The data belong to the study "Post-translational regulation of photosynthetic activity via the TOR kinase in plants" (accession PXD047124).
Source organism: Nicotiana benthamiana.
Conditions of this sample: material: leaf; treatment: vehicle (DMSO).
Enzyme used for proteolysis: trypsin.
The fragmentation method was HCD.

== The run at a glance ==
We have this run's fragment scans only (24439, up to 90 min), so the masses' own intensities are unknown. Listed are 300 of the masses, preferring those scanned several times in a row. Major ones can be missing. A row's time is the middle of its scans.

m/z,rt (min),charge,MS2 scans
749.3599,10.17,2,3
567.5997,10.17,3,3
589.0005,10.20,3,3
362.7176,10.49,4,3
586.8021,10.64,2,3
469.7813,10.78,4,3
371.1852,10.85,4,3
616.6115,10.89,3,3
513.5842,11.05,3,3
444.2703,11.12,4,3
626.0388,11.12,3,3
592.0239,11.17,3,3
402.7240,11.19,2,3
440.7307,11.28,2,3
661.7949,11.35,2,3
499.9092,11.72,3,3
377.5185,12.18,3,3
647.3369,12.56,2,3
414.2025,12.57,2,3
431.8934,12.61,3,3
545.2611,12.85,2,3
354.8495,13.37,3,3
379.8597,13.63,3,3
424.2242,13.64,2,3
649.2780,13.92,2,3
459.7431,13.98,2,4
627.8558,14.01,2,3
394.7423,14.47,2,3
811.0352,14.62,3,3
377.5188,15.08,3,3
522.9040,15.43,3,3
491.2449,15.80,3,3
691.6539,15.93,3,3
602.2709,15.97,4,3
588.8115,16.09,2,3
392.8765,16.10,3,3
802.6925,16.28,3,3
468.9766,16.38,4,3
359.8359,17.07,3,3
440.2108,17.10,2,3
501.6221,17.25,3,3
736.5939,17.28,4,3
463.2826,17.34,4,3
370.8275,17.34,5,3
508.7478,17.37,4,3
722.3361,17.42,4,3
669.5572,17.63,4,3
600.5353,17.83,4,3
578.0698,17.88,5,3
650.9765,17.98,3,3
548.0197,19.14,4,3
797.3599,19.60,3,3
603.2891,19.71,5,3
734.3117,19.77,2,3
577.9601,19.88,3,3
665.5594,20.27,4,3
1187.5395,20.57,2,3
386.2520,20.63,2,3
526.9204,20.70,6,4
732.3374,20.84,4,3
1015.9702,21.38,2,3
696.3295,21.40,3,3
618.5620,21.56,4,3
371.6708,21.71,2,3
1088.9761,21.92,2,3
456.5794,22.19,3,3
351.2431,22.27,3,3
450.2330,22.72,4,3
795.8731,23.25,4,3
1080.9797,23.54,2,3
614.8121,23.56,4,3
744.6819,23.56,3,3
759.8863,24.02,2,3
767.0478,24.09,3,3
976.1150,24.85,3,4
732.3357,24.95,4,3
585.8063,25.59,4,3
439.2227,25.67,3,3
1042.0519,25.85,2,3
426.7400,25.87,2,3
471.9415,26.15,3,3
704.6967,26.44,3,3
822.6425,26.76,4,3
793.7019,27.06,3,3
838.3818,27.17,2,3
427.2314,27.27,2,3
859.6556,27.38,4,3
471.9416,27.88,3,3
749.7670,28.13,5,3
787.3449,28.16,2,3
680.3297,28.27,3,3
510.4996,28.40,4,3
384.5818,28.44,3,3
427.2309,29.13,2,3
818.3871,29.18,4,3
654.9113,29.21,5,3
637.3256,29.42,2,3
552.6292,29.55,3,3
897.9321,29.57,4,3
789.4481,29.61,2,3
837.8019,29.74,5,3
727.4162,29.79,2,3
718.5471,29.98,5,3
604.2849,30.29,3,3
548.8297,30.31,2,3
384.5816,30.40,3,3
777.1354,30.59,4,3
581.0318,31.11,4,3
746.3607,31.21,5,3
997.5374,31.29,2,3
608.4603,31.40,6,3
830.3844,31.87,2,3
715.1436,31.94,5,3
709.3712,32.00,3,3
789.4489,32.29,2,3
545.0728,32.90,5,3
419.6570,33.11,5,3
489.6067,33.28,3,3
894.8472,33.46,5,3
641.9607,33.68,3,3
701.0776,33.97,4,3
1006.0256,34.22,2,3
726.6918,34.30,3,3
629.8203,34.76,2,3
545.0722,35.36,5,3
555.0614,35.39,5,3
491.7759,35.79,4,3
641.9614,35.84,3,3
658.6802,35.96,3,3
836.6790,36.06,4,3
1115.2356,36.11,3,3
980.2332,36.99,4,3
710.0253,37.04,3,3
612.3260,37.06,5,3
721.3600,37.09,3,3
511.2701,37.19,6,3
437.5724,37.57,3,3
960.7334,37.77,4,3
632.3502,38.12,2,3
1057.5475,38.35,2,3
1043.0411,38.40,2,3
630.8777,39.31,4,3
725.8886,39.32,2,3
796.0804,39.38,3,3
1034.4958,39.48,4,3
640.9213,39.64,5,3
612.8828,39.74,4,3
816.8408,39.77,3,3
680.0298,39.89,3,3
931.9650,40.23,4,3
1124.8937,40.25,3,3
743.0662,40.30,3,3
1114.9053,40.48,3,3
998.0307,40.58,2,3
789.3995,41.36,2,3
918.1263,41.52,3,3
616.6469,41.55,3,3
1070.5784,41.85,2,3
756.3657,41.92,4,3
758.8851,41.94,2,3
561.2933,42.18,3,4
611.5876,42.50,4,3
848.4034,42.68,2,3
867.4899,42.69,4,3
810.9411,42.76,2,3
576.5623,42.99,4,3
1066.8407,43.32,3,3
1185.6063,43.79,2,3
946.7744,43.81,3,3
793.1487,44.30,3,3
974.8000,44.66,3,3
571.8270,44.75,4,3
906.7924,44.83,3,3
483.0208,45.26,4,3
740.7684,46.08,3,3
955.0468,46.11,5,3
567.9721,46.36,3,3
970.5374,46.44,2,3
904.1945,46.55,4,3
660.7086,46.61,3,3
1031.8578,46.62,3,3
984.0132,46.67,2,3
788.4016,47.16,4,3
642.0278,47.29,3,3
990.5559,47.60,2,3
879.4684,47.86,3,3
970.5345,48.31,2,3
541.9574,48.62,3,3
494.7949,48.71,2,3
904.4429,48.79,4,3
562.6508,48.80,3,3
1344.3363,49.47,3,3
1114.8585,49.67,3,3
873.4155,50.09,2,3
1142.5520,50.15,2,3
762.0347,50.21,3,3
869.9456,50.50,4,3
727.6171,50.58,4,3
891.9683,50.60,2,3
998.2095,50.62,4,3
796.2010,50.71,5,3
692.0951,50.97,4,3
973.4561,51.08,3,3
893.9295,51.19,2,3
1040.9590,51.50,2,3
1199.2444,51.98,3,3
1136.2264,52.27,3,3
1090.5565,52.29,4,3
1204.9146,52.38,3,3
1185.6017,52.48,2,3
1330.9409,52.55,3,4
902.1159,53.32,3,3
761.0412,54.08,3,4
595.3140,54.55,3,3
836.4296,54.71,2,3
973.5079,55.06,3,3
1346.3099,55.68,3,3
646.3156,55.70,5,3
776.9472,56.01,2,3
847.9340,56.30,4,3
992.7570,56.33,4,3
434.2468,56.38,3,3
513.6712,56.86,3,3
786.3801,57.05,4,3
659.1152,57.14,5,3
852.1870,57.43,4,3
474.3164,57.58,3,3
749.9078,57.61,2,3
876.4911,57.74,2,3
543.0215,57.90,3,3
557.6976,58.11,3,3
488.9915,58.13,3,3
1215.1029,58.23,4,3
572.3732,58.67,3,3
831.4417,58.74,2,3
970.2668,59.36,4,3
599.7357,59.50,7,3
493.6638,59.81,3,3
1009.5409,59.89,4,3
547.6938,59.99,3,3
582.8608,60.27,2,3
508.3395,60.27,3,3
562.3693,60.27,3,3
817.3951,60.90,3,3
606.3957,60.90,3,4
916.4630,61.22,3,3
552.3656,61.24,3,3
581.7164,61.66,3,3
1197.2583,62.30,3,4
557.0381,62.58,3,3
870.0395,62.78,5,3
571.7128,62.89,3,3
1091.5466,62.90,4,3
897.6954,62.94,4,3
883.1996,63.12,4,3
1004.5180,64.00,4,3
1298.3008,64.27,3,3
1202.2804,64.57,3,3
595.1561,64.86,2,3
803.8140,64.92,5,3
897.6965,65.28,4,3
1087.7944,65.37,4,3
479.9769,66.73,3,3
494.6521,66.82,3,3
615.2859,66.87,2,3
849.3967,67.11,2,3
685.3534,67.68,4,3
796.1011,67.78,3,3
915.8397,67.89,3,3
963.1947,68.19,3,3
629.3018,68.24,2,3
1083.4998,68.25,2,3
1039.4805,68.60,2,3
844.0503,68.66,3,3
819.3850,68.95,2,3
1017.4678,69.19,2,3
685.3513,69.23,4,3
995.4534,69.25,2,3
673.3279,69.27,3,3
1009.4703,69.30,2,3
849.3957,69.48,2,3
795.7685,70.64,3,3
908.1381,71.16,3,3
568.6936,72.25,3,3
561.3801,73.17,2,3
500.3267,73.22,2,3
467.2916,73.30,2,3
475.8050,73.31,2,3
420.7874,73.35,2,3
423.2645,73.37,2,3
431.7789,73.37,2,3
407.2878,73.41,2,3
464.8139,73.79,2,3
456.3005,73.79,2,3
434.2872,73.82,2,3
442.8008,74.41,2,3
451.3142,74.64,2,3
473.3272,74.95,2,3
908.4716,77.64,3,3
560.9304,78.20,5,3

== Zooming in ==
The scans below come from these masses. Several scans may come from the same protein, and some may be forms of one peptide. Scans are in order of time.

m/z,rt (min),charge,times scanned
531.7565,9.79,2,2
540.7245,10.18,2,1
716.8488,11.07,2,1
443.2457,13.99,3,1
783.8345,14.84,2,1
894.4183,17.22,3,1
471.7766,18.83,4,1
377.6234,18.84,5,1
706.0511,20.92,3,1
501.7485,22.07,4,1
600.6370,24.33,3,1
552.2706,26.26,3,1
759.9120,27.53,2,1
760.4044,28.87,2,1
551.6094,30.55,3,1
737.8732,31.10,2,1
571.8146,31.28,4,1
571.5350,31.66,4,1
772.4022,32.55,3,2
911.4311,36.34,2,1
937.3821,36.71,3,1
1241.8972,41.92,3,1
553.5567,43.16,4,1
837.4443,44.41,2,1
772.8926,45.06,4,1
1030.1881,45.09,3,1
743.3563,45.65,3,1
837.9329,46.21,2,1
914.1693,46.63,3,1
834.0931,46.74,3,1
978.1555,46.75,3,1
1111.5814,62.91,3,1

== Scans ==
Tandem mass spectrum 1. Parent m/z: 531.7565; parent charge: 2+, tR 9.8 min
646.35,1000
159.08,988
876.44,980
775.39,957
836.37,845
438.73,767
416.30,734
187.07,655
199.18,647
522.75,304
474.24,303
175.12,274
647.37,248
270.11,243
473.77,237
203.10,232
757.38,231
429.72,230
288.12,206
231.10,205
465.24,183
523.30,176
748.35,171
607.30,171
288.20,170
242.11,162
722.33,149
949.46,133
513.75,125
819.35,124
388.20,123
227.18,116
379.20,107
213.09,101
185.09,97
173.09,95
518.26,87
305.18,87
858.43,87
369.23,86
Peptide call: DATEDDLRK, probability 0.98
Matched peaks: 646.35 y5, 159.08 a2, 876.44 y7, 775.39 y6, 438.73 y7^2, 416.30 y3, 187.07 b2, 522.75 precursor-18^2, 474.24 y8^2, 270.11 b3-18, 203.10 internal-TE-28, 757.38 y6-18, 429.72 y7-18^2, 288.12 b3, 231.10 internal-TE, 465.24 y8-18^2, 388.20 y6^2, 379.20 y6-18^2, 213.09 internal-TE-18, 173.09 internal-AT, 858.43 y7-18

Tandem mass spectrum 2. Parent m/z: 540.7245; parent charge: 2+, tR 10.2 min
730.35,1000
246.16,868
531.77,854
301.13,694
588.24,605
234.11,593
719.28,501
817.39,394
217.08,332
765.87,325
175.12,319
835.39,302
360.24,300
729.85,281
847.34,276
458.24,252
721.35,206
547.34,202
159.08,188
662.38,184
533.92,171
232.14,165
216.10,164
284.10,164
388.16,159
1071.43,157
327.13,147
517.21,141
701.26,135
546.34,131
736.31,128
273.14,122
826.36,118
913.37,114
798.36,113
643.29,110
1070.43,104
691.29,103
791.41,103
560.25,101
Peptide call: YHSEAMQTN, probability 0.99
Matched peaks: 301.13 b2, 588.24 b5, 234.11 y2, 719.28 b6, 217.08 y2-17, 847.34 b7, 216.10 y2-18, 388.16 b3, 517.21 b4, 273.14 a2, 560.25 a5

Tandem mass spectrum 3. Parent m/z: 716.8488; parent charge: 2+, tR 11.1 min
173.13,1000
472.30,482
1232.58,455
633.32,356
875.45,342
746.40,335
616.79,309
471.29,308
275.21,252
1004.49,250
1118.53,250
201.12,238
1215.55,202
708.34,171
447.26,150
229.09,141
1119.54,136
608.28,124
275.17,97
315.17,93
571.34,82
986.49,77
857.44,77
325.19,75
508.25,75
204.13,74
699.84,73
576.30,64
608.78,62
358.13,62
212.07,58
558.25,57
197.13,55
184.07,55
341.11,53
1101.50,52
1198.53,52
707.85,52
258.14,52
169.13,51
Peptide call: SINNEELGEGDKK, probability 0.99
Matched peaks: 173.13 a2, 1232.58 y11, 633.32 y6, 875.45 y8, 746.40 y7, 616.79 y11^2, 275.21 y2, 1004.49 y9, 1118.53 y10, 201.12 b2, 1215.55 y11-17, 708.34 precursor-17^2, 447.26 y4, 229.09 internal-NN, 608.28 y11-17^2, 315.17 b3, 986.49 y9-18, 857.44 y8-18, 576.30 y5, 358.13 internal-NNE, 558.25 b5, 1101.50 y10-17, 707.85 precursor-18^2

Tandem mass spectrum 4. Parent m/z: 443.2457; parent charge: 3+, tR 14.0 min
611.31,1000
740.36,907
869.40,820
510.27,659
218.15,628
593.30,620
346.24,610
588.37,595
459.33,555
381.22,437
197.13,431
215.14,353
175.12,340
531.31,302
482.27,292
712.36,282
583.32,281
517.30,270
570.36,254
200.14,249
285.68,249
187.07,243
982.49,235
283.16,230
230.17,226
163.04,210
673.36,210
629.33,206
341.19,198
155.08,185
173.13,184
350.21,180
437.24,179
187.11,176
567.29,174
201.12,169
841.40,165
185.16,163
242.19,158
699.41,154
Peptide call: [Gln->pyro-Glu]-QLRETEEIKAK, probability 0.99
Matched peaks: 611.31 b5, 740.36 b6, 869.40 b7, 510.27 b4, 218.15 y2, 593.30 b5-18, 346.24 y3, 588.37 y5, 459.33 y4, 381.22 b3, 197.13 a2, 482.27 a4, 712.36 a6, 583.32 a5, 570.36 y5-18, 200.14 y2-18, 285.68 y5-18^2, 230.17 y4^2, 350.21 y6-18^2, 437.24 precursor-18^3, 201.12 y2-17, 242.19 internal-IK, 699.41 y6-18

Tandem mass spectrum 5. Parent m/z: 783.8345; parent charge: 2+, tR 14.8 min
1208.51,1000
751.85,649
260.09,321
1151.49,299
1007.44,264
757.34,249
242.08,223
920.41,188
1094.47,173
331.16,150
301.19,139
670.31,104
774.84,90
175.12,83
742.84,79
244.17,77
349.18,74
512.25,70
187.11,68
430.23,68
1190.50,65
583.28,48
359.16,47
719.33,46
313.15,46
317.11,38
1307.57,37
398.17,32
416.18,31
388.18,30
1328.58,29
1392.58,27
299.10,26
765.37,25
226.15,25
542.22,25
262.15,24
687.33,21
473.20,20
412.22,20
Peptide call: GSDVGGSSYSSAYSSR, probability 0.99
Matched peaks: 1208.51 y12, 260.09 b3, 1151.49 y11, 1007.44 y9, 757.34 y7, 242.08 b3-18, 920.41 y8, 1094.47 y10, 331.16 a4, 670.31 y6, 175.12 y1, 349.18 y3, 512.25 y4, 1190.50 y12-18, 583.28 y5, 359.16 b4, 1307.57 y13, 398.17 b5-18, 416.18 b5, 388.18 a5, 542.22 b7-18, 262.15 y2, 473.20 b6

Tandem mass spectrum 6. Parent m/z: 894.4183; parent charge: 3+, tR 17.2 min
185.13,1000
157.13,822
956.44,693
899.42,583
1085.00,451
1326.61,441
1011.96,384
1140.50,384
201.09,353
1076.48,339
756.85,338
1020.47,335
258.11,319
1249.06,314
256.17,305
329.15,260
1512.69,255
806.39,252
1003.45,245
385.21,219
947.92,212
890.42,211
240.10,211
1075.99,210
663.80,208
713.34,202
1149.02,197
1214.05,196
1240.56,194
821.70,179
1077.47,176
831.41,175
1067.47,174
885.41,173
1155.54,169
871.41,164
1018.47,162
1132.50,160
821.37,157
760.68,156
Peptide call: AIAEQEQNGEVSVGNHQDELNNSAK, probability 0.99
Matched peaks: 185.13 b2, 157.13 a2, 956.44 y18^2, 899.42 y17^2, 1085.00 y20^2, 1326.61 y12, 1011.96 y19-17^2, 1140.50 y21-17^2, 201.09 internal-AE, 1076.48 y20-17^2, 756.85 y14^2, 1020.47 y19^2, 258.11 internal-EQ, 1249.06 y23^2, 256.17 b3, 329.15 internal-AEQ, 806.39 y15^2, 385.21 b4, 947.92 y18-17^2, 890.42 y8, 240.10 internal-EQ-18, 1075.99 y20-18^2, 663.80 y12^2, 713.34 y13^2, 1149.02 y21^2, 1240.56 y23-17^2, 1155.54 y10, 1018.47 y9

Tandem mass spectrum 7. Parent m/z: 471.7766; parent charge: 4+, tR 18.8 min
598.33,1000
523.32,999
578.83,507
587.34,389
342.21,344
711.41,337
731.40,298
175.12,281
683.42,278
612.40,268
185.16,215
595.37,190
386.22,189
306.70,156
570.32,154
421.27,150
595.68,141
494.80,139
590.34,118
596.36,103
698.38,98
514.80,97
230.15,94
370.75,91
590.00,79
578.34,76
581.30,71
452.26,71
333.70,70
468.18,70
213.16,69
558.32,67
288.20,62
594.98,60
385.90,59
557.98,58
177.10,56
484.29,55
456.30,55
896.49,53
Peptide call: VLRDNIQGFTKPAIRR, probability 0.75
Matched peaks: 598.33 b5, 523.32 y9^2, 578.83 y10-17^2, 587.34 y10^2, 711.41 b6, 175.12 y1, 683.42 a6, 612.40 y5, 185.16 a2, 595.37 y5-17, 306.70 y5^2, 421.27 y7^2, 595.68 y15^3, 494.80 y8^2, 514.80 y9-17^2, 230.15 internal-TK, 370.75 y6^2, 578.34 y10-18^2, 581.30 b5-17, 213.16 b2, 558.32 y14^3 isotope, 557.98 y14^3, 484.29 b4, 456.30 a4, 896.49 b8

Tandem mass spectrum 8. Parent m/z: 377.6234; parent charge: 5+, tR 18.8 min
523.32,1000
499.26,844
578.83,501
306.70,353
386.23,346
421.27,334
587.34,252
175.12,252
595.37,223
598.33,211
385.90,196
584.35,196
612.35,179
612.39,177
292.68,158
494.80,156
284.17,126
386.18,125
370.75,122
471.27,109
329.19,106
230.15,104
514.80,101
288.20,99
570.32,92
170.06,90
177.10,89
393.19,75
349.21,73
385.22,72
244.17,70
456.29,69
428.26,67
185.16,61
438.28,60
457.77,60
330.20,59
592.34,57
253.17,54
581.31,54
Peptide call: VLRDNIQGFTKPAIRR, probability 0.75
Matched peaks: 523.32 y9^2, 499.26 internal-LRDN, 578.83 y10-17^2, 306.70 y5^2, 421.27 y7^2, 587.34 y10^2, 175.12 y1, 595.37 y5-17, 598.33 b5, 612.39 y5, 494.80 y8^2, 386.18 internal-RDN, 370.75 y6^2, 230.15 internal-TK, 514.80 y9-17^2, 349.21 y9^3, 385.22 internal-LRD, 185.16 a2, 438.28 internal-PAIR, 330.20 y8^3, 581.31 b5-17

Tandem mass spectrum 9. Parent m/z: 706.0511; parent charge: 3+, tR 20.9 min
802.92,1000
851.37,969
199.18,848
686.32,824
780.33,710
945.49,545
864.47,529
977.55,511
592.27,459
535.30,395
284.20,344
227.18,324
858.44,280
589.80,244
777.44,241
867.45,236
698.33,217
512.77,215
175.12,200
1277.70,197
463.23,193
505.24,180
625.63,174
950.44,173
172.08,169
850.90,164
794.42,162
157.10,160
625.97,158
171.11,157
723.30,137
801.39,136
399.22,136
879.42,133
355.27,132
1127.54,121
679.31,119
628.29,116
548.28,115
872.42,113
Peptide call: IIGVEPTESNVLSGGKPGPHK, probability 0.90
Matched peaks: 802.92 y16^2, 199.18 a2, 945.49 y19^2, 864.47 y9, 977.55 y10, 535.30 y5, 284.20 b3, 227.18 b2, 858.44 y17-18^2, 777.44 y8, 867.45 y17^2, 1277.70 y13, 794.42 y16-17^2, 157.10 internal-GV, 171.11 internal-IG, 399.22 internal-IGVE, 628.29 internal-PTESNV

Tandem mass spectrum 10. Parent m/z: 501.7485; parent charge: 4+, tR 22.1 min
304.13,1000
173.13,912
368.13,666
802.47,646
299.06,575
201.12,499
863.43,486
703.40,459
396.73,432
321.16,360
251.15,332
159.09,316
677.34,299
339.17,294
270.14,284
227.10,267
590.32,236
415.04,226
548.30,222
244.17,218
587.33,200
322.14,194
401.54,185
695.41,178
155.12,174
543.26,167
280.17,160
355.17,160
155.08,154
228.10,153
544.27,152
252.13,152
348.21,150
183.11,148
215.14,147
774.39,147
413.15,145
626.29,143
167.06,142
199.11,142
Peptide call: IHYETTGPEIWEDTKGK, probability 0.90
Matched peaks: 863.43 y7, 251.15 b2, 159.09 imm. W, 677.34 y6, 548.30 y5, 401.54 y10^3, 543.26 b4, 544.27 y9-18^2, 626.29 b5-18

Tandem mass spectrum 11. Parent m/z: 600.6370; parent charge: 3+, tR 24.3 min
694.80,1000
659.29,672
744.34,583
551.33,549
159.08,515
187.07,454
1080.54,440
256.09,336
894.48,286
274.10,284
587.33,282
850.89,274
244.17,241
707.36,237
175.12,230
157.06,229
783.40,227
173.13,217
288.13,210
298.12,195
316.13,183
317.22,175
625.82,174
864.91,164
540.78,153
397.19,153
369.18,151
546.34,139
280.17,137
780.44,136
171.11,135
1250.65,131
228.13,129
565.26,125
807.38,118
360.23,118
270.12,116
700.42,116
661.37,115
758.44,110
Peptide call: DASLYGLGENTQPHGIK, probability 0.99
Matched peaks: 551.33 y5, 159.08 a2, 187.07 b2, 1080.54 y10, 256.09 b3-18, 894.48 y8, 274.10 b3, 707.36 y13^2, 317.22 y3, 625.82 y12^2, 540.78 y10^2, 369.18 b4-18, 780.44 y7, 1250.65 y12, 228.13 internal-GLG

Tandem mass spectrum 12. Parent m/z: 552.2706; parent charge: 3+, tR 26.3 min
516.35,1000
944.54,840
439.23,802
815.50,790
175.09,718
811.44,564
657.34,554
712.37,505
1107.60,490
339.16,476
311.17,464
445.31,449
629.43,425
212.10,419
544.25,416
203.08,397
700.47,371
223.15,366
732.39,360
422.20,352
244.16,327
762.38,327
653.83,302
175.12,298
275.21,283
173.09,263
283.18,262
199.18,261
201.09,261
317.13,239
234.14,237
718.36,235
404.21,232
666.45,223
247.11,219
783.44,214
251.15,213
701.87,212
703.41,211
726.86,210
Peptide call: no confident match

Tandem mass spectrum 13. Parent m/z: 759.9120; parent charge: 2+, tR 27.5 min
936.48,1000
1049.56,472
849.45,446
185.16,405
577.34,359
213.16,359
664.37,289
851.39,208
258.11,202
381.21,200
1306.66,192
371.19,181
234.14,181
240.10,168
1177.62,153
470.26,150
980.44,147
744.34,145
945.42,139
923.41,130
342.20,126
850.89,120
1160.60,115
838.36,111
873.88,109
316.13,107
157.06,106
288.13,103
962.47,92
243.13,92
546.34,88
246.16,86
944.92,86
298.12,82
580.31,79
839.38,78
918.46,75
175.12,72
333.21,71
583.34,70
Peptide call: VLEQLSGQSPVFSK, probability 0.99
Matched peaks: 936.48 y9, 1049.56 y10, 849.45 y8, 185.16 a2, 577.34 y5, 213.16 b2, 664.37 y6, 258.11 internal-EQ, 381.21 y3, 1306.66 y12, 371.19 internal-LEQ, 234.14 y2, 240.10 internal-EQ-18, 1177.62 y11, 470.26 b4, 342.20 b3, 1160.60 y11-17, 243.13 internal-LE, 580.31 y11-18^2, 918.46 y9-18, 583.34 b5

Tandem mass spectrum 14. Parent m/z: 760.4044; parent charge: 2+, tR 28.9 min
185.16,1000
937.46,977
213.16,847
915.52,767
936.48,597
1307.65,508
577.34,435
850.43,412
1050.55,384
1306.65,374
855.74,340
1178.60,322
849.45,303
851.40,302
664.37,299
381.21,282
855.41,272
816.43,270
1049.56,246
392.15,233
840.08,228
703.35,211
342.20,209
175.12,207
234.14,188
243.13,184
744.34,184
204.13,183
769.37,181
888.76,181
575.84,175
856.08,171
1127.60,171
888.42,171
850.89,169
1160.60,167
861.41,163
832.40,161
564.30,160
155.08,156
Compared with scan 13, this peptide measures about 0.98 Da heavier. Recurring here: scan 13's b2, b3, y2, y3, y5 and y6. Moved by the same mass: scan 13's y8 to 850.43, y9 to 937.46, y10 to 1050.55, y11 to 1178.60, y12 to 1307.65.
Peptide call: VLEQLSGQ[Deamidated]SPVFSK, probability 0.65 or VLEQ[Deamidated]LSGQSPVFSK, probability 0.30
These differ only in where the modification sits.
Matched peaks for the first candidate: 185.16 a2, 937.46 y9, 213.16 b2, 1307.65 y12, 577.34 y5, 850.43 y8, 1050.55 y10, 1178.60 y11, 664.37 y6, 381.21 y3, 342.20 b3, 234.14 y2, 243.13 internal-LE, 1160.60 y11-18

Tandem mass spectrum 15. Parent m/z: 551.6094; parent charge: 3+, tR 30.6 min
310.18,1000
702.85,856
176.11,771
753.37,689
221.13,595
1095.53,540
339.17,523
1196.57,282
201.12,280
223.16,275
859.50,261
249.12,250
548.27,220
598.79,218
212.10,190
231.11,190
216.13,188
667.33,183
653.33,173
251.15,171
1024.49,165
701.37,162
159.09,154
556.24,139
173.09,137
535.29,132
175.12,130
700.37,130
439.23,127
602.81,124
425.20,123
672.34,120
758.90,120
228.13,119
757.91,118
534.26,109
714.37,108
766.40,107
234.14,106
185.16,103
Peptide call: FTAEELRHIMDYK, probability 0.75
Matched peaks: 310.18 y2, 702.85 y11^2, 753.37 y12^2, 221.13 a2, 223.16 internal-HI-28, 249.12 b2, 231.11 b2-18, 667.33 y10^2, 251.15 internal-HI, 556.24 y4, 173.09 internal-TA, 602.81 y9^2, 425.20 y3

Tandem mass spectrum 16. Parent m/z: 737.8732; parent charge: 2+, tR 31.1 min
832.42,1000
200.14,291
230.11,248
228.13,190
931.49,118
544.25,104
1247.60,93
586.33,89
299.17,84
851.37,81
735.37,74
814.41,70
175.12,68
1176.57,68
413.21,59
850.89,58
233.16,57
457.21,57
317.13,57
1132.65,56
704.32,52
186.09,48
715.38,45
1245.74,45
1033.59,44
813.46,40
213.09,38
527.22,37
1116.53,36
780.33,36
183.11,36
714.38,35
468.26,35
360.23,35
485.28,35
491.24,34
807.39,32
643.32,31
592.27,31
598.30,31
Peptide call: NIANMVPPFDQTK, probability 0.99
Matched peaks: 832.42 y7, 200.14 a2, 230.11 internal-QT, 228.13 b2, 931.49 y8, 544.25 b5, 299.17 b3, 735.37 y6, 814.41 y7-18, 1176.57 y10, 413.21 b4, 457.21 internal-PPFD, 317.13 internal-ANM, 186.09 internal-AN, 527.22 b5-17, 491.24 y4, 643.32 b6

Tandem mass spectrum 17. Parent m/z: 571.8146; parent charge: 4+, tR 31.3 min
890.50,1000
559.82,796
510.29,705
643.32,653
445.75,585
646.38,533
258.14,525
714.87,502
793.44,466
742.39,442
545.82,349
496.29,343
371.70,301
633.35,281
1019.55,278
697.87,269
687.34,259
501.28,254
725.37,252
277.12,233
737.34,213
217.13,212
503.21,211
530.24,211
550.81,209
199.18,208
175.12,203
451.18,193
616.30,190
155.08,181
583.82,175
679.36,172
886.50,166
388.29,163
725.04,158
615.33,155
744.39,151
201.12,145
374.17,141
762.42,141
Peptide call: ATNHKPLTGVVFEPFEELKK, probability 0.90
Matched peaks: 890.50 y7, 559.82 b11^2, 510.29 b10^2, 445.75 y7^2, 646.38 y5, 258.14 internal-TGV, 793.44 y6, 633.35 b12^2, 697.87 b13^2, 501.28 b10-18^2, 277.12 internal-FE, 503.21 internal-EPFE, 550.81 b11-18^2, 616.30 internal-PFEEL, 155.08 b2-18, 388.29 y3, 744.39 internal-PFEELK, 374.17 internal-FEP, 762.42 b7

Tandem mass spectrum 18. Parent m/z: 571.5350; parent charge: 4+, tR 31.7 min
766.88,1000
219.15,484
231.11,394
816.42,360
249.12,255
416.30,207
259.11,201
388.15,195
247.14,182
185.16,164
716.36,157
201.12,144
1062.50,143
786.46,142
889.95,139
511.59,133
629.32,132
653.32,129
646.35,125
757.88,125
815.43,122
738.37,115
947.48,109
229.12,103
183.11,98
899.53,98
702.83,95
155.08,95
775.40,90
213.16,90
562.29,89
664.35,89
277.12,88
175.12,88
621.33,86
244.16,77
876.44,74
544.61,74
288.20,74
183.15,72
Relative to scan 1, this peptide measures about 1220.61 Da heavier. Recurring here: scan 1's y3, y5, y6 and y7.
Peptide call: EFEVFVGGLDKDATEDDLRK, probability 0.99
Matched peaks: 766.88 y14^2, 219.15 internal-VF-28, 816.42 y15^2, 249.12 a2, 416.30 y3, 259.11 b2-18, 388.15 b3-18, 247.14 internal-VF, 201.12 internal-EV-28, 1062.50 y9, 889.95 y16^2, 511.59 y14^3, 629.32 y5-17, 653.32 y11^2, 646.35 y5, 757.88 y14-18^2, 738.37 y13^2, 947.48 y8, 229.12 internal-EV, 775.40 y6, 277.12 b2, 876.44 y7, 544.61 y15^3

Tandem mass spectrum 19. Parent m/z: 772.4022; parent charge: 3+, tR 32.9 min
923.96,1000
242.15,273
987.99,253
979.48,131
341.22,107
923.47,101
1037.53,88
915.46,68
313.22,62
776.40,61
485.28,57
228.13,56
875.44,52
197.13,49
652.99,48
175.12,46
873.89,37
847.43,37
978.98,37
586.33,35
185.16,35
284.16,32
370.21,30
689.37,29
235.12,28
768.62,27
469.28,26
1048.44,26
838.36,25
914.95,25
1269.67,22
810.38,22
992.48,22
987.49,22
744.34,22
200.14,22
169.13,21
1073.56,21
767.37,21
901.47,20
Peptide call: NILQQLQN[Deamidated]MNIIDFDPKGGR, probability 0.25 or NILQQLQNMN[Deamidated]IIDFDPKGGR, probability 0.25 or NILQQLQNMNIIDFDPKGGR selected as M+1, probability 0.15 or NILQQLQ[Deamidated]NMNIIDFDPKGGR, probability 0.05
The extra dalton could be deamidation or an isotope peak.
Matched peaks for the first candidate: 923.96 y16^2, 242.15 internal-LQ, 987.99 y17^2, 979.48 y17-17^2, 341.22 b3, 915.46 y16-17^2, 313.22 a3, 776.40 y7, 228.13 b2, 175.12 y1, 978.98 y17-18^2, 370.21 internal-LQQ, 469.28 b4, 914.95 y16-18^2, 987.49 y9-17, 200.14 a2

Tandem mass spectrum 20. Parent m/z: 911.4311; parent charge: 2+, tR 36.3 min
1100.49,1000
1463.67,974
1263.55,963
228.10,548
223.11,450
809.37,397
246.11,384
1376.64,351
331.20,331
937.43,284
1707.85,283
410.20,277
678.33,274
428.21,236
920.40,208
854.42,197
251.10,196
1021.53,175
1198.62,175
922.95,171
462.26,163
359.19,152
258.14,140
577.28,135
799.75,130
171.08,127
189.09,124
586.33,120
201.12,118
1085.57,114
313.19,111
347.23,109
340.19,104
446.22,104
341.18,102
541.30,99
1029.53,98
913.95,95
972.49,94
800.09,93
Peptide call: STGISLYYQMTDDSLK, probability 0.75
Matched peaks: 1100.49 y9, 1463.67 y12, 1263.55 y10, 228.10 b3-18, 809.37 y7, 246.11 b3, 1376.64 y11, 331.20 a4, 937.43 y8, 678.33 y6, 428.21 b5-18, 920.40 y8-17, 462.26 y4, 359.19 b4, 258.14 internal-GIS, 577.28 y5, 171.08 b2-18, 189.09 b2, 201.12 internal-IS, 347.23 y3, 446.22 b5, 341.18 b4-18, 541.30 b6-18

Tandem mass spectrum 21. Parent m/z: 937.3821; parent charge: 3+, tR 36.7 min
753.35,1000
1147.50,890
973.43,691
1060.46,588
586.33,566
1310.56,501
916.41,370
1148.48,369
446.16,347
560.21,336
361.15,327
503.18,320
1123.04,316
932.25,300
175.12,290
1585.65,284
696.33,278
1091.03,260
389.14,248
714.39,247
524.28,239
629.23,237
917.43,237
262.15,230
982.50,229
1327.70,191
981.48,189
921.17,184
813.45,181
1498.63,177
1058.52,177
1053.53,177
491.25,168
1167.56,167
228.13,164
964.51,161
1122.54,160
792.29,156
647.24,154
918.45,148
Peptide call: [Gln->pyro-Glu]-QGGYGGGSYGGSDVSGMYSSGYGGDYVSR, probability 0.99
Matched peaks: 753.35 y7, 1147.50 y11, 973.43 y9, 1060.46 y10, 1310.56 y12, 916.41 y8, 446.16 b5, 560.21 b7, 361.15 a4, 503.18 b6, 175.12 y1, 1585.65 y15, 696.33 y6, 389.14 b4, 524.28 y4, 629.23 b8-18, 262.15 y2, 1498.63 y14, 792.29 b9-18, 647.24 b8

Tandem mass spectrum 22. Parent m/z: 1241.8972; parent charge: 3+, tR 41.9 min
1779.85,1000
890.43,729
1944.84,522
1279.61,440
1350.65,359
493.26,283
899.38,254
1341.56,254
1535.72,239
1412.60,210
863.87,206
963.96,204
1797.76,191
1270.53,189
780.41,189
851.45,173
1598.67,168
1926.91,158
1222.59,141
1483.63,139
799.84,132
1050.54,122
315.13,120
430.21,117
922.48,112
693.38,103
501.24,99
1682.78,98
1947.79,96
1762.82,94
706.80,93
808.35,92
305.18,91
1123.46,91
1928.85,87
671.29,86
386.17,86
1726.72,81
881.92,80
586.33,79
Peptide call: APEAAWNHDMFAAADQAFPFGQAGGDQAASSISTGTK, probability 0.99
Matched peaks: 1779.85 y19, 890.43 y19^2, 1944.84 b18, 1279.61 y14, 1350.65 y15, 493.26 y5, 899.38 b17^2, 1341.56 b12, 1535.72 y17, 1412.60 b13, 863.87 b16^2, 963.96 y20^2, 1797.76 b17, 1270.53 b11, 780.41 y8, 851.45 y9, 1598.67 b15, 1926.91 y20, 1222.59 y13, 1483.63 b14, 799.84 b15^2, 1050.54 y11, 315.13 internal-ADQ, 430.21 internal-PFGQ, 922.48 y10, 693.38 y7, 501.24 internal-PFGQA, 1682.78 y18, 1762.82 y19-17, 706.80 b13^2, 305.18 y3, 1123.46 b10, 671.29 b12^2, 386.17 internal-AADQ, 1726.72 b16, 881.92 y19-17^2

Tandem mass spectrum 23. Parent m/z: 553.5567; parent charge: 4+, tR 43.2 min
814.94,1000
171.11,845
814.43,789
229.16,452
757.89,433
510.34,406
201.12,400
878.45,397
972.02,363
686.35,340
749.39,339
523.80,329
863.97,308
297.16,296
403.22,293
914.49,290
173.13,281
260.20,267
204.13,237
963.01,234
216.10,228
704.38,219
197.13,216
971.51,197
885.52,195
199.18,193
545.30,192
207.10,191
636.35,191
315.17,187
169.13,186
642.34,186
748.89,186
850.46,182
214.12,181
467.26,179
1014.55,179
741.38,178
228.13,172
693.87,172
Peptide call: VAVNTVIQDEKEFLDHIIK, probability 0.99
Matched peaks: 814.94 y13^2 isotope, 171.11 b2, 814.43 y13^2, 757.89 y12^2, 510.34 y4, 201.12 internal-TV, 972.02 y16^2 isotope, 749.39 y12-17^2, 863.97 y14^2, 297.16 internal-VNT-18, 914.49 y15^2, 173.13 internal-TV-28, 260.20 y2, 963.01 y16-17^2, 216.10 internal-NT, 971.51 y16^2, 885.52 y7, 636.35 y10^2, 315.17 internal-VNT, 748.89 y12-18^2, 214.12 internal-VN, 467.26 b5-18, 1014.55 y8, 693.87 y11^2

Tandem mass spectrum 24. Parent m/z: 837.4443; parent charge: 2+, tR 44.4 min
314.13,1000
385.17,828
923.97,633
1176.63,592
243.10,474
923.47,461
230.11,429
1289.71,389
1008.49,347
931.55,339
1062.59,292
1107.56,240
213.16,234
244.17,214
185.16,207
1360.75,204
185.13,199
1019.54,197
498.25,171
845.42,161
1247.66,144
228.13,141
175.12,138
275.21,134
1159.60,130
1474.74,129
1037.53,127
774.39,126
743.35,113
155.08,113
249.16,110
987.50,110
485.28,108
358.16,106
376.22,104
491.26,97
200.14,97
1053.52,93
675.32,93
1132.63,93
Peptide call: [Acetyl]-AEAALNMSLDDLIKK, probability 0.99
Matched peaks: 314.13 b3, 385.17 b4, 1176.63 y10, 243.10 b2, 1289.71 y11, 931.55 y8, 1062.59 y9, 1360.75 y12, 185.13 internal-AL, 498.25 b5, 228.13 internal-LN, 275.21 y2, 1159.60 y10-17, 200.14 internal-LN-28
Likely also present: VLYLGAASGTTVSHVSDLVGPGGVVYAVEFSHR, 4+, precursor 836.93. Ions: 175.12 y1, 213.16 b2, 376.22 b3, 675.32 y5, 774.39 y6, 1008.49 y8, 1107.56 y9, 1474.74 y14

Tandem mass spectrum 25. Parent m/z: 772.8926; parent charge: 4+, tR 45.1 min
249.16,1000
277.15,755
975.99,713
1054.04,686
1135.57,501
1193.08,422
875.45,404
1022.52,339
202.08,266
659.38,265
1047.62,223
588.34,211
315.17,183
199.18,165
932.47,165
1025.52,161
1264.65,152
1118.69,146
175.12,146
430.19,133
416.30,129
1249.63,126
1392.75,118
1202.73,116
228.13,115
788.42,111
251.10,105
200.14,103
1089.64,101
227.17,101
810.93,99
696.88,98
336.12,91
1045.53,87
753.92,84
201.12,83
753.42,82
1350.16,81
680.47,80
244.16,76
Peptide call: LYISNLDYGVSNEDIKELFSEAGDLKR, probability 0.99
Matched peaks: 249.16 a2, 277.15 b2, 975.99 y17^2, 1054.04 y19^2, 1135.57 y20^2, 1193.08 y21^2, 875.45 y8, 1022.52 y9, 202.08 internal-SN, 659.38 y6, 588.34 y5, 315.17 internal-ISN, 932.47 y16^2, 1025.52 y18^2, 1264.65 y11, 175.12 y1, 430.19 internal-SNLD, 416.30 y3, 1249.63 y22^2, 1392.75 y12, 228.13 internal-NL, 788.42 y7, 200.14 y3-17^2, 810.93 y14^2, 696.88 y12^2, 336.12 internal-DYG, 1045.53 y19-17^2, 753.92 y13^2 isotope, 201.12 internal-IS, 753.42 y13^2, 1350.16 y24^2

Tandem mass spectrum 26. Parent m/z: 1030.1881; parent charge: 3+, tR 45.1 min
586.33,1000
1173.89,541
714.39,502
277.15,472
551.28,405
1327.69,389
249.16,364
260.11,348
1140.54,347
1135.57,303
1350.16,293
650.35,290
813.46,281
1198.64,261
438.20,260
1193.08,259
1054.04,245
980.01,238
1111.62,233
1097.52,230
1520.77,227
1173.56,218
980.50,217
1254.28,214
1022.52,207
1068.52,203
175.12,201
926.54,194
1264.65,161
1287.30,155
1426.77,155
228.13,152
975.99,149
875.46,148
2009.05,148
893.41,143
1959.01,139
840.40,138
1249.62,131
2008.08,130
Same neutral mass as scan 25, at another charge and at about the same time. The peaks in common include scan 25's y9, y11, y17^2, y19^2, y20^2, y21^2, y22^2 and y24^2.
Peptide call: LYISNLDYGVSNEDIKELFSEAGDLKR, probability 0.90
Matched peaks: 277.15 b2, 249.16 a2, 1135.57 y20^2, 1350.16 y24^2, 1193.08 y21^2, 1054.04 y19^2, 1022.52 y9, 175.12 y1, 1264.65 y11, 975.99 y17^2, 875.46 y8, 1249.62 y22^2

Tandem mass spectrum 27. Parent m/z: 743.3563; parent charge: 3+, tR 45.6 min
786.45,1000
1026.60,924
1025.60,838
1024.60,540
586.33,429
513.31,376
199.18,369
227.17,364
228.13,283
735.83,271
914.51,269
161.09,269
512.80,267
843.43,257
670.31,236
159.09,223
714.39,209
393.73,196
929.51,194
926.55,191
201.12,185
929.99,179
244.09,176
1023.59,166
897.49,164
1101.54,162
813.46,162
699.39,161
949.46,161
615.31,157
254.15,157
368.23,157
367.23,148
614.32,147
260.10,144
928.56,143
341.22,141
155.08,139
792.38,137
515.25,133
Peptide call: VGQGHGVWQFDQMLLNEGAAA, probability 0.90
Matched peaks: 735.83 b13^2, 161.09 y2, 670.31 b12^2, 159.09 imm. W, 949.46 b9, 792.38 b14^2

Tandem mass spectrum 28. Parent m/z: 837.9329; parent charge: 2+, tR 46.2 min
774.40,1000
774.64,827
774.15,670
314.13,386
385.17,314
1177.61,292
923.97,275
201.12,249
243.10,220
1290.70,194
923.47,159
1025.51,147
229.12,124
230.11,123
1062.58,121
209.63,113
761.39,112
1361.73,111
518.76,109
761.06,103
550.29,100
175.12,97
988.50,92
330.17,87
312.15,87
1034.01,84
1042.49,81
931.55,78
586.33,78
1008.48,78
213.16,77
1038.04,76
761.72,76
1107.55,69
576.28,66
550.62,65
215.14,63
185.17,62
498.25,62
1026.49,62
Peptide call: [Acetyl]-AEAALDMSLDDLIKK, probability 0.90
Matched peaks: 314.13 b3, 385.17 b4, 1177.61 y10, 243.10 b2, 1290.70 y11, 1062.58 y9, 1361.73 y12, 931.55 y8, 498.25 b5

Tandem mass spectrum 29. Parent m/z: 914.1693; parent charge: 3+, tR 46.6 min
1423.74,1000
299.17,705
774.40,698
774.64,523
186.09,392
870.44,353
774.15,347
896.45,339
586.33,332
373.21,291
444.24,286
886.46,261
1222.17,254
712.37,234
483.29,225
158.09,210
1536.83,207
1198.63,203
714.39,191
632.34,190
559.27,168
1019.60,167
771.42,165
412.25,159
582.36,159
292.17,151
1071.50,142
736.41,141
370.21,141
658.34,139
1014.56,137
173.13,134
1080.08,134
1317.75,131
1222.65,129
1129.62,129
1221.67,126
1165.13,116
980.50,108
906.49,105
Peptide call: NAILAVMSIYKLPQGEQLLVDAPEK, probability 0.99
Matched peaks: 1423.74 y13, 299.17 b3, 186.09 b2, 373.21 y3, 444.24 y4, 1222.17 y22^2 isotope, 712.37 y13^2, 483.29 b5, 158.09 a2, 1536.83 y14, 1198.63 y11, 559.27 y5, 771.42 y7, 412.25 b4, 582.36 b6, 292.17 internal-YK, 658.34 y6, 1014.56 y18^2, 1080.08 y19^2, 1317.75 b12, 1129.62 y20^2, 1221.67 y22^2, 1165.13 y21^2

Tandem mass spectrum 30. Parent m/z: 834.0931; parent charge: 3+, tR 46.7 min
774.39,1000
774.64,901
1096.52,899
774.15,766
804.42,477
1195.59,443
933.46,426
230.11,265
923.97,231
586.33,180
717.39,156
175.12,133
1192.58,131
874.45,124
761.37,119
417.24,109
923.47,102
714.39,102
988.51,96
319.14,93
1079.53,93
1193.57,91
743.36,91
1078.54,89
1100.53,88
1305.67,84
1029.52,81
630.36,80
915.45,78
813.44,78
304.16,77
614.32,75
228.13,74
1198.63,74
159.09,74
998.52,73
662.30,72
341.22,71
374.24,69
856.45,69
Peptide call: VSSTETGVIFGNIVYESSNVLER, probability 0.99
Matched peaks: 1096.52 y9, 804.42 y7, 1195.59 y10, 933.46 y8, 717.39 y6, 175.12 y1, 1192.58 b12, 874.45 b9, 761.37 b8, 417.24 y3, 319.14 internal-FGN, 743.36 b8-18, 1078.54 b11, 1305.67 b13, 630.36 y5, 915.45 y8-18, 304.16 y2, 228.13 internal-NI, 662.30 b7, 856.45 b9-18

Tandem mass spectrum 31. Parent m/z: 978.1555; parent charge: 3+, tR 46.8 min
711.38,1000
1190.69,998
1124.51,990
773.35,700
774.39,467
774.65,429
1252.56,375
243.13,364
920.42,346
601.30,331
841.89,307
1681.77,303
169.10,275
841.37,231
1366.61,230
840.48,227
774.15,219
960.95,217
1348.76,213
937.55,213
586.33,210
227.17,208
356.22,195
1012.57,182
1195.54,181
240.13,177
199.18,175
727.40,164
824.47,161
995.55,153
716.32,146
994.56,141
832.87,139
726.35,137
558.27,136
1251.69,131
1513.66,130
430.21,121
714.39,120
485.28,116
Peptide call: IEIVGTNIATPAAPAFNGAFGFGDTNGGPR, probability 0.99
Matched peaks: 1124.51 y11, 773.35 y8, 1252.56 y13, 243.13 b2, 920.42 y9, 601.30 y6, 1681.77 y17, 169.10 internal-PA, 1366.61 y14, 840.48 b8, 960.95 y20^2, 1348.76 b14, 356.22 b3, 1012.57 b10, 1195.54 y12, 240.13 internal-PAA, 727.40 b7, 995.55 b10-17, 716.32 y7, 994.56 b10-18, 832.87 y17-17^2, 1251.69 b13, 1513.66 y15, 430.21 internal-PAFN

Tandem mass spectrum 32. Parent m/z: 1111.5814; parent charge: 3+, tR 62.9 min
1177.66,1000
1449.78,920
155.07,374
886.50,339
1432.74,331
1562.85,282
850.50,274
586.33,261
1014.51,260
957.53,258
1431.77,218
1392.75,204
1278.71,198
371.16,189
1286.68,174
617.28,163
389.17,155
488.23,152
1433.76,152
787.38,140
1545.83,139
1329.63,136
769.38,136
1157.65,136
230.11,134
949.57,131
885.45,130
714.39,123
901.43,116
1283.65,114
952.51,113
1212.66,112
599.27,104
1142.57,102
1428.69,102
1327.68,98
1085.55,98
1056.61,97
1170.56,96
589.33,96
Peptide call: SATEVEGLNIAEDVTQLIGNTPMVYLNTIVK, probability 0.99
Matched peaks: 1177.66 y10, 1449.78 y13, 1432.74 y13-17, 1562.85 y14, 850.50 y7, 1014.51 b10, 1431.77 y13-18, 1392.75 y12, 1278.71 y11, 371.16 b4-18, 617.28 b6, 389.17 b4, 488.23 b5, 787.38 b8, 1545.83 y14-17, 1329.63 b13, 769.38 b8-18, 230.11 internal-TQ, 949.57 y8, 901.43 b9, 599.27 b6-18, 1428.69 b14, 1085.55 b11, 589.33 y10^2

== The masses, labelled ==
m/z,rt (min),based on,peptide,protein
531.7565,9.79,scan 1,DATEDDLRK,Heterogeneous nuclear ribonucleoprotein R-like isoform X1 (A0A1U7VGV6)
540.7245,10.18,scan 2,YHSEAMQTN,a variant or close relative of aly
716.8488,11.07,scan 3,SINNEELGEGDKK,Heterogeneous nuclear ribonucleoprotein R-like isoform X1 (A0A1U7VGV6)
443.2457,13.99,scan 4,[Gln->pyro-Glu]-QLRETEEIKAK,Coatomer subunit beta (A0A1S4A0V0)
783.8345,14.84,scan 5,GSDVGGSSYSSAYSSR,a variant or close relative of Heterogeneous nuclear ribonucleoprotein R-like isoform X1 (A0A1U7VGV6)
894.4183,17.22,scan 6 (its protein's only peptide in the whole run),AIAEQEQNGEVSVGNHQDELNNSAK,Nucleolar and coiled-body phosphoprotein 1 (A0A1U7V4T4) (rests on one peptide)
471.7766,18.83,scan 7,VLRDNIQGFTKPAIRR (uncertain),-
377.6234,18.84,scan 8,VLRDNIQGFTKPAIRR (uncertain),-
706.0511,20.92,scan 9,IIGVEPTESNVLSGGKPGPHK,Cysteine synthase (A0A1U7W303)
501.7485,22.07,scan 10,IHYETTGPEIWEDTKGK,Cysteine synthase (A0A1U7W303)
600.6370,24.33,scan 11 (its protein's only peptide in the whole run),DASLYGLGENTQPHGIK,Alpha-xylosidase 1-like (A0A1U7YB13) (rests on one peptide)
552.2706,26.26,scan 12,unassigned,-
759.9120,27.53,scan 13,VLEQLSGQSPVFSK,60S ribosomal protein L11-1-like (A0A1U7Y5X7)
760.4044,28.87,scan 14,VLEQLSGQ[Deamidated]SPVFSK (site uncertain),60S ribosomal protein L11-1-like (A0A1U7Y5X7)
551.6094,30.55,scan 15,FTAEELRHIMDYK (uncertain),-
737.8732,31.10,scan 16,NIANMVPPFDQTK,Carbonic anhydrase (A0A1U7YXZ6)
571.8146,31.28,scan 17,ATNHKPLTGVVFEPFEELKK,FER1
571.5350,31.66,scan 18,EFEVFVGGLDKDATEDDLRK,Heterogeneous nuclear ribonucleoprotein R-like isoform X1 (A0A1U7VGV6)
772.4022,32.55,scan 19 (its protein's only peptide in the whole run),NILQQLQN[Deamidated]MNIIDFDPKGGR (only a guess),"40S ribosomal protein S19-3-like (A0A1U7YDP2), if the peptide is right (rests on one peptide)"
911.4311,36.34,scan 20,STGISLYYQMTDDSLK (uncertain),-
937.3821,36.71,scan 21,[Gln->pyro-Glu]-QGGYGGGSYGGSDVSGMYSSGYGGDYVSR,a variant or close relative of Heterogeneous nuclear ribonucleoprotein R-like isoform X1 (A0A1U7VGV6)
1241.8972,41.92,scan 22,APEAAWNHDMFAAADQAFPFGQAGGDQAASSISTGTK,aly
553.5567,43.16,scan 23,VAVNTVIQDEKEFLDHIIK,Coatomer subunit beta (A0A1S4A0V0)
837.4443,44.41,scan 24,[Acetyl]-AEAALNMSLDDLIKK,a variant or close relative of aly
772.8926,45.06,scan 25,LYISNLDYGVSNEDIKELFSEAGDLKR,aly
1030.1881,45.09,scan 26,LYISNLDYGVSNEDIKELFSEAGDLKR,aly
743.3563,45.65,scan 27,VGQGHGVWQFDQMLLNEGAAA,FER1
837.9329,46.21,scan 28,[Acetyl]-AEAALDMSLDDLIKK,aly
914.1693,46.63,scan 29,NAILAVMSIYKLPQGEQLLVDAPEK,a variant or close relative of Coatomer subunit beta (A0A1S4A0V0)
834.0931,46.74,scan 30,VSSTETGVIFGNIVYESSNVLER,a variant or close relative of Coatomer subunit beta (A0A1S4A0V0)
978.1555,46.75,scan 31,IEIVGTNIATPAAPAFNGAFGFGDTNGGPR,aly
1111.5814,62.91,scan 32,SATEVEGLNIAEDVTQLIGNTPMVYLNTIVK,Cysteine synthase (A0A1U7W303)

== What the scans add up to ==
- Scans 1, 3, 5, 18 and 21: 5 peptides of Heterogeneous nuclear ribonucleoprotein R-like isoform X1 (LOC104213308, A0A1U7VGV6, Nicotiana sylvestris) or of its close relatives.
- Scans 2, 22, 24, 25, 26, 28 and 31: 6 peptides of ALY protein (aly, Q68VB5, Nicotiana benthamiana) or of its close relatives.
- Scans 4, 23, 29 and 30: 4 peptides of Coatomer subunit beta (LOC107792487, A0A1S4A0V0, Nicotiana tabacum) or of its close relatives.
- Scans 9, 10 and 32: 3 peptides of Cysteine synthase (LOC104219371, A0A1U7W303, Nicotiana sylvestris). These scans cover residues 61-91, 221-237 and 267-287 of its 387 residues.
- Scans 17 and 27: 2 peptides of Ferritin-1, chloroplastic (FER1, Q8RX97, Nicotiana tabacum). These scans cover residues 44-63 and 231-251 of its 251 residues.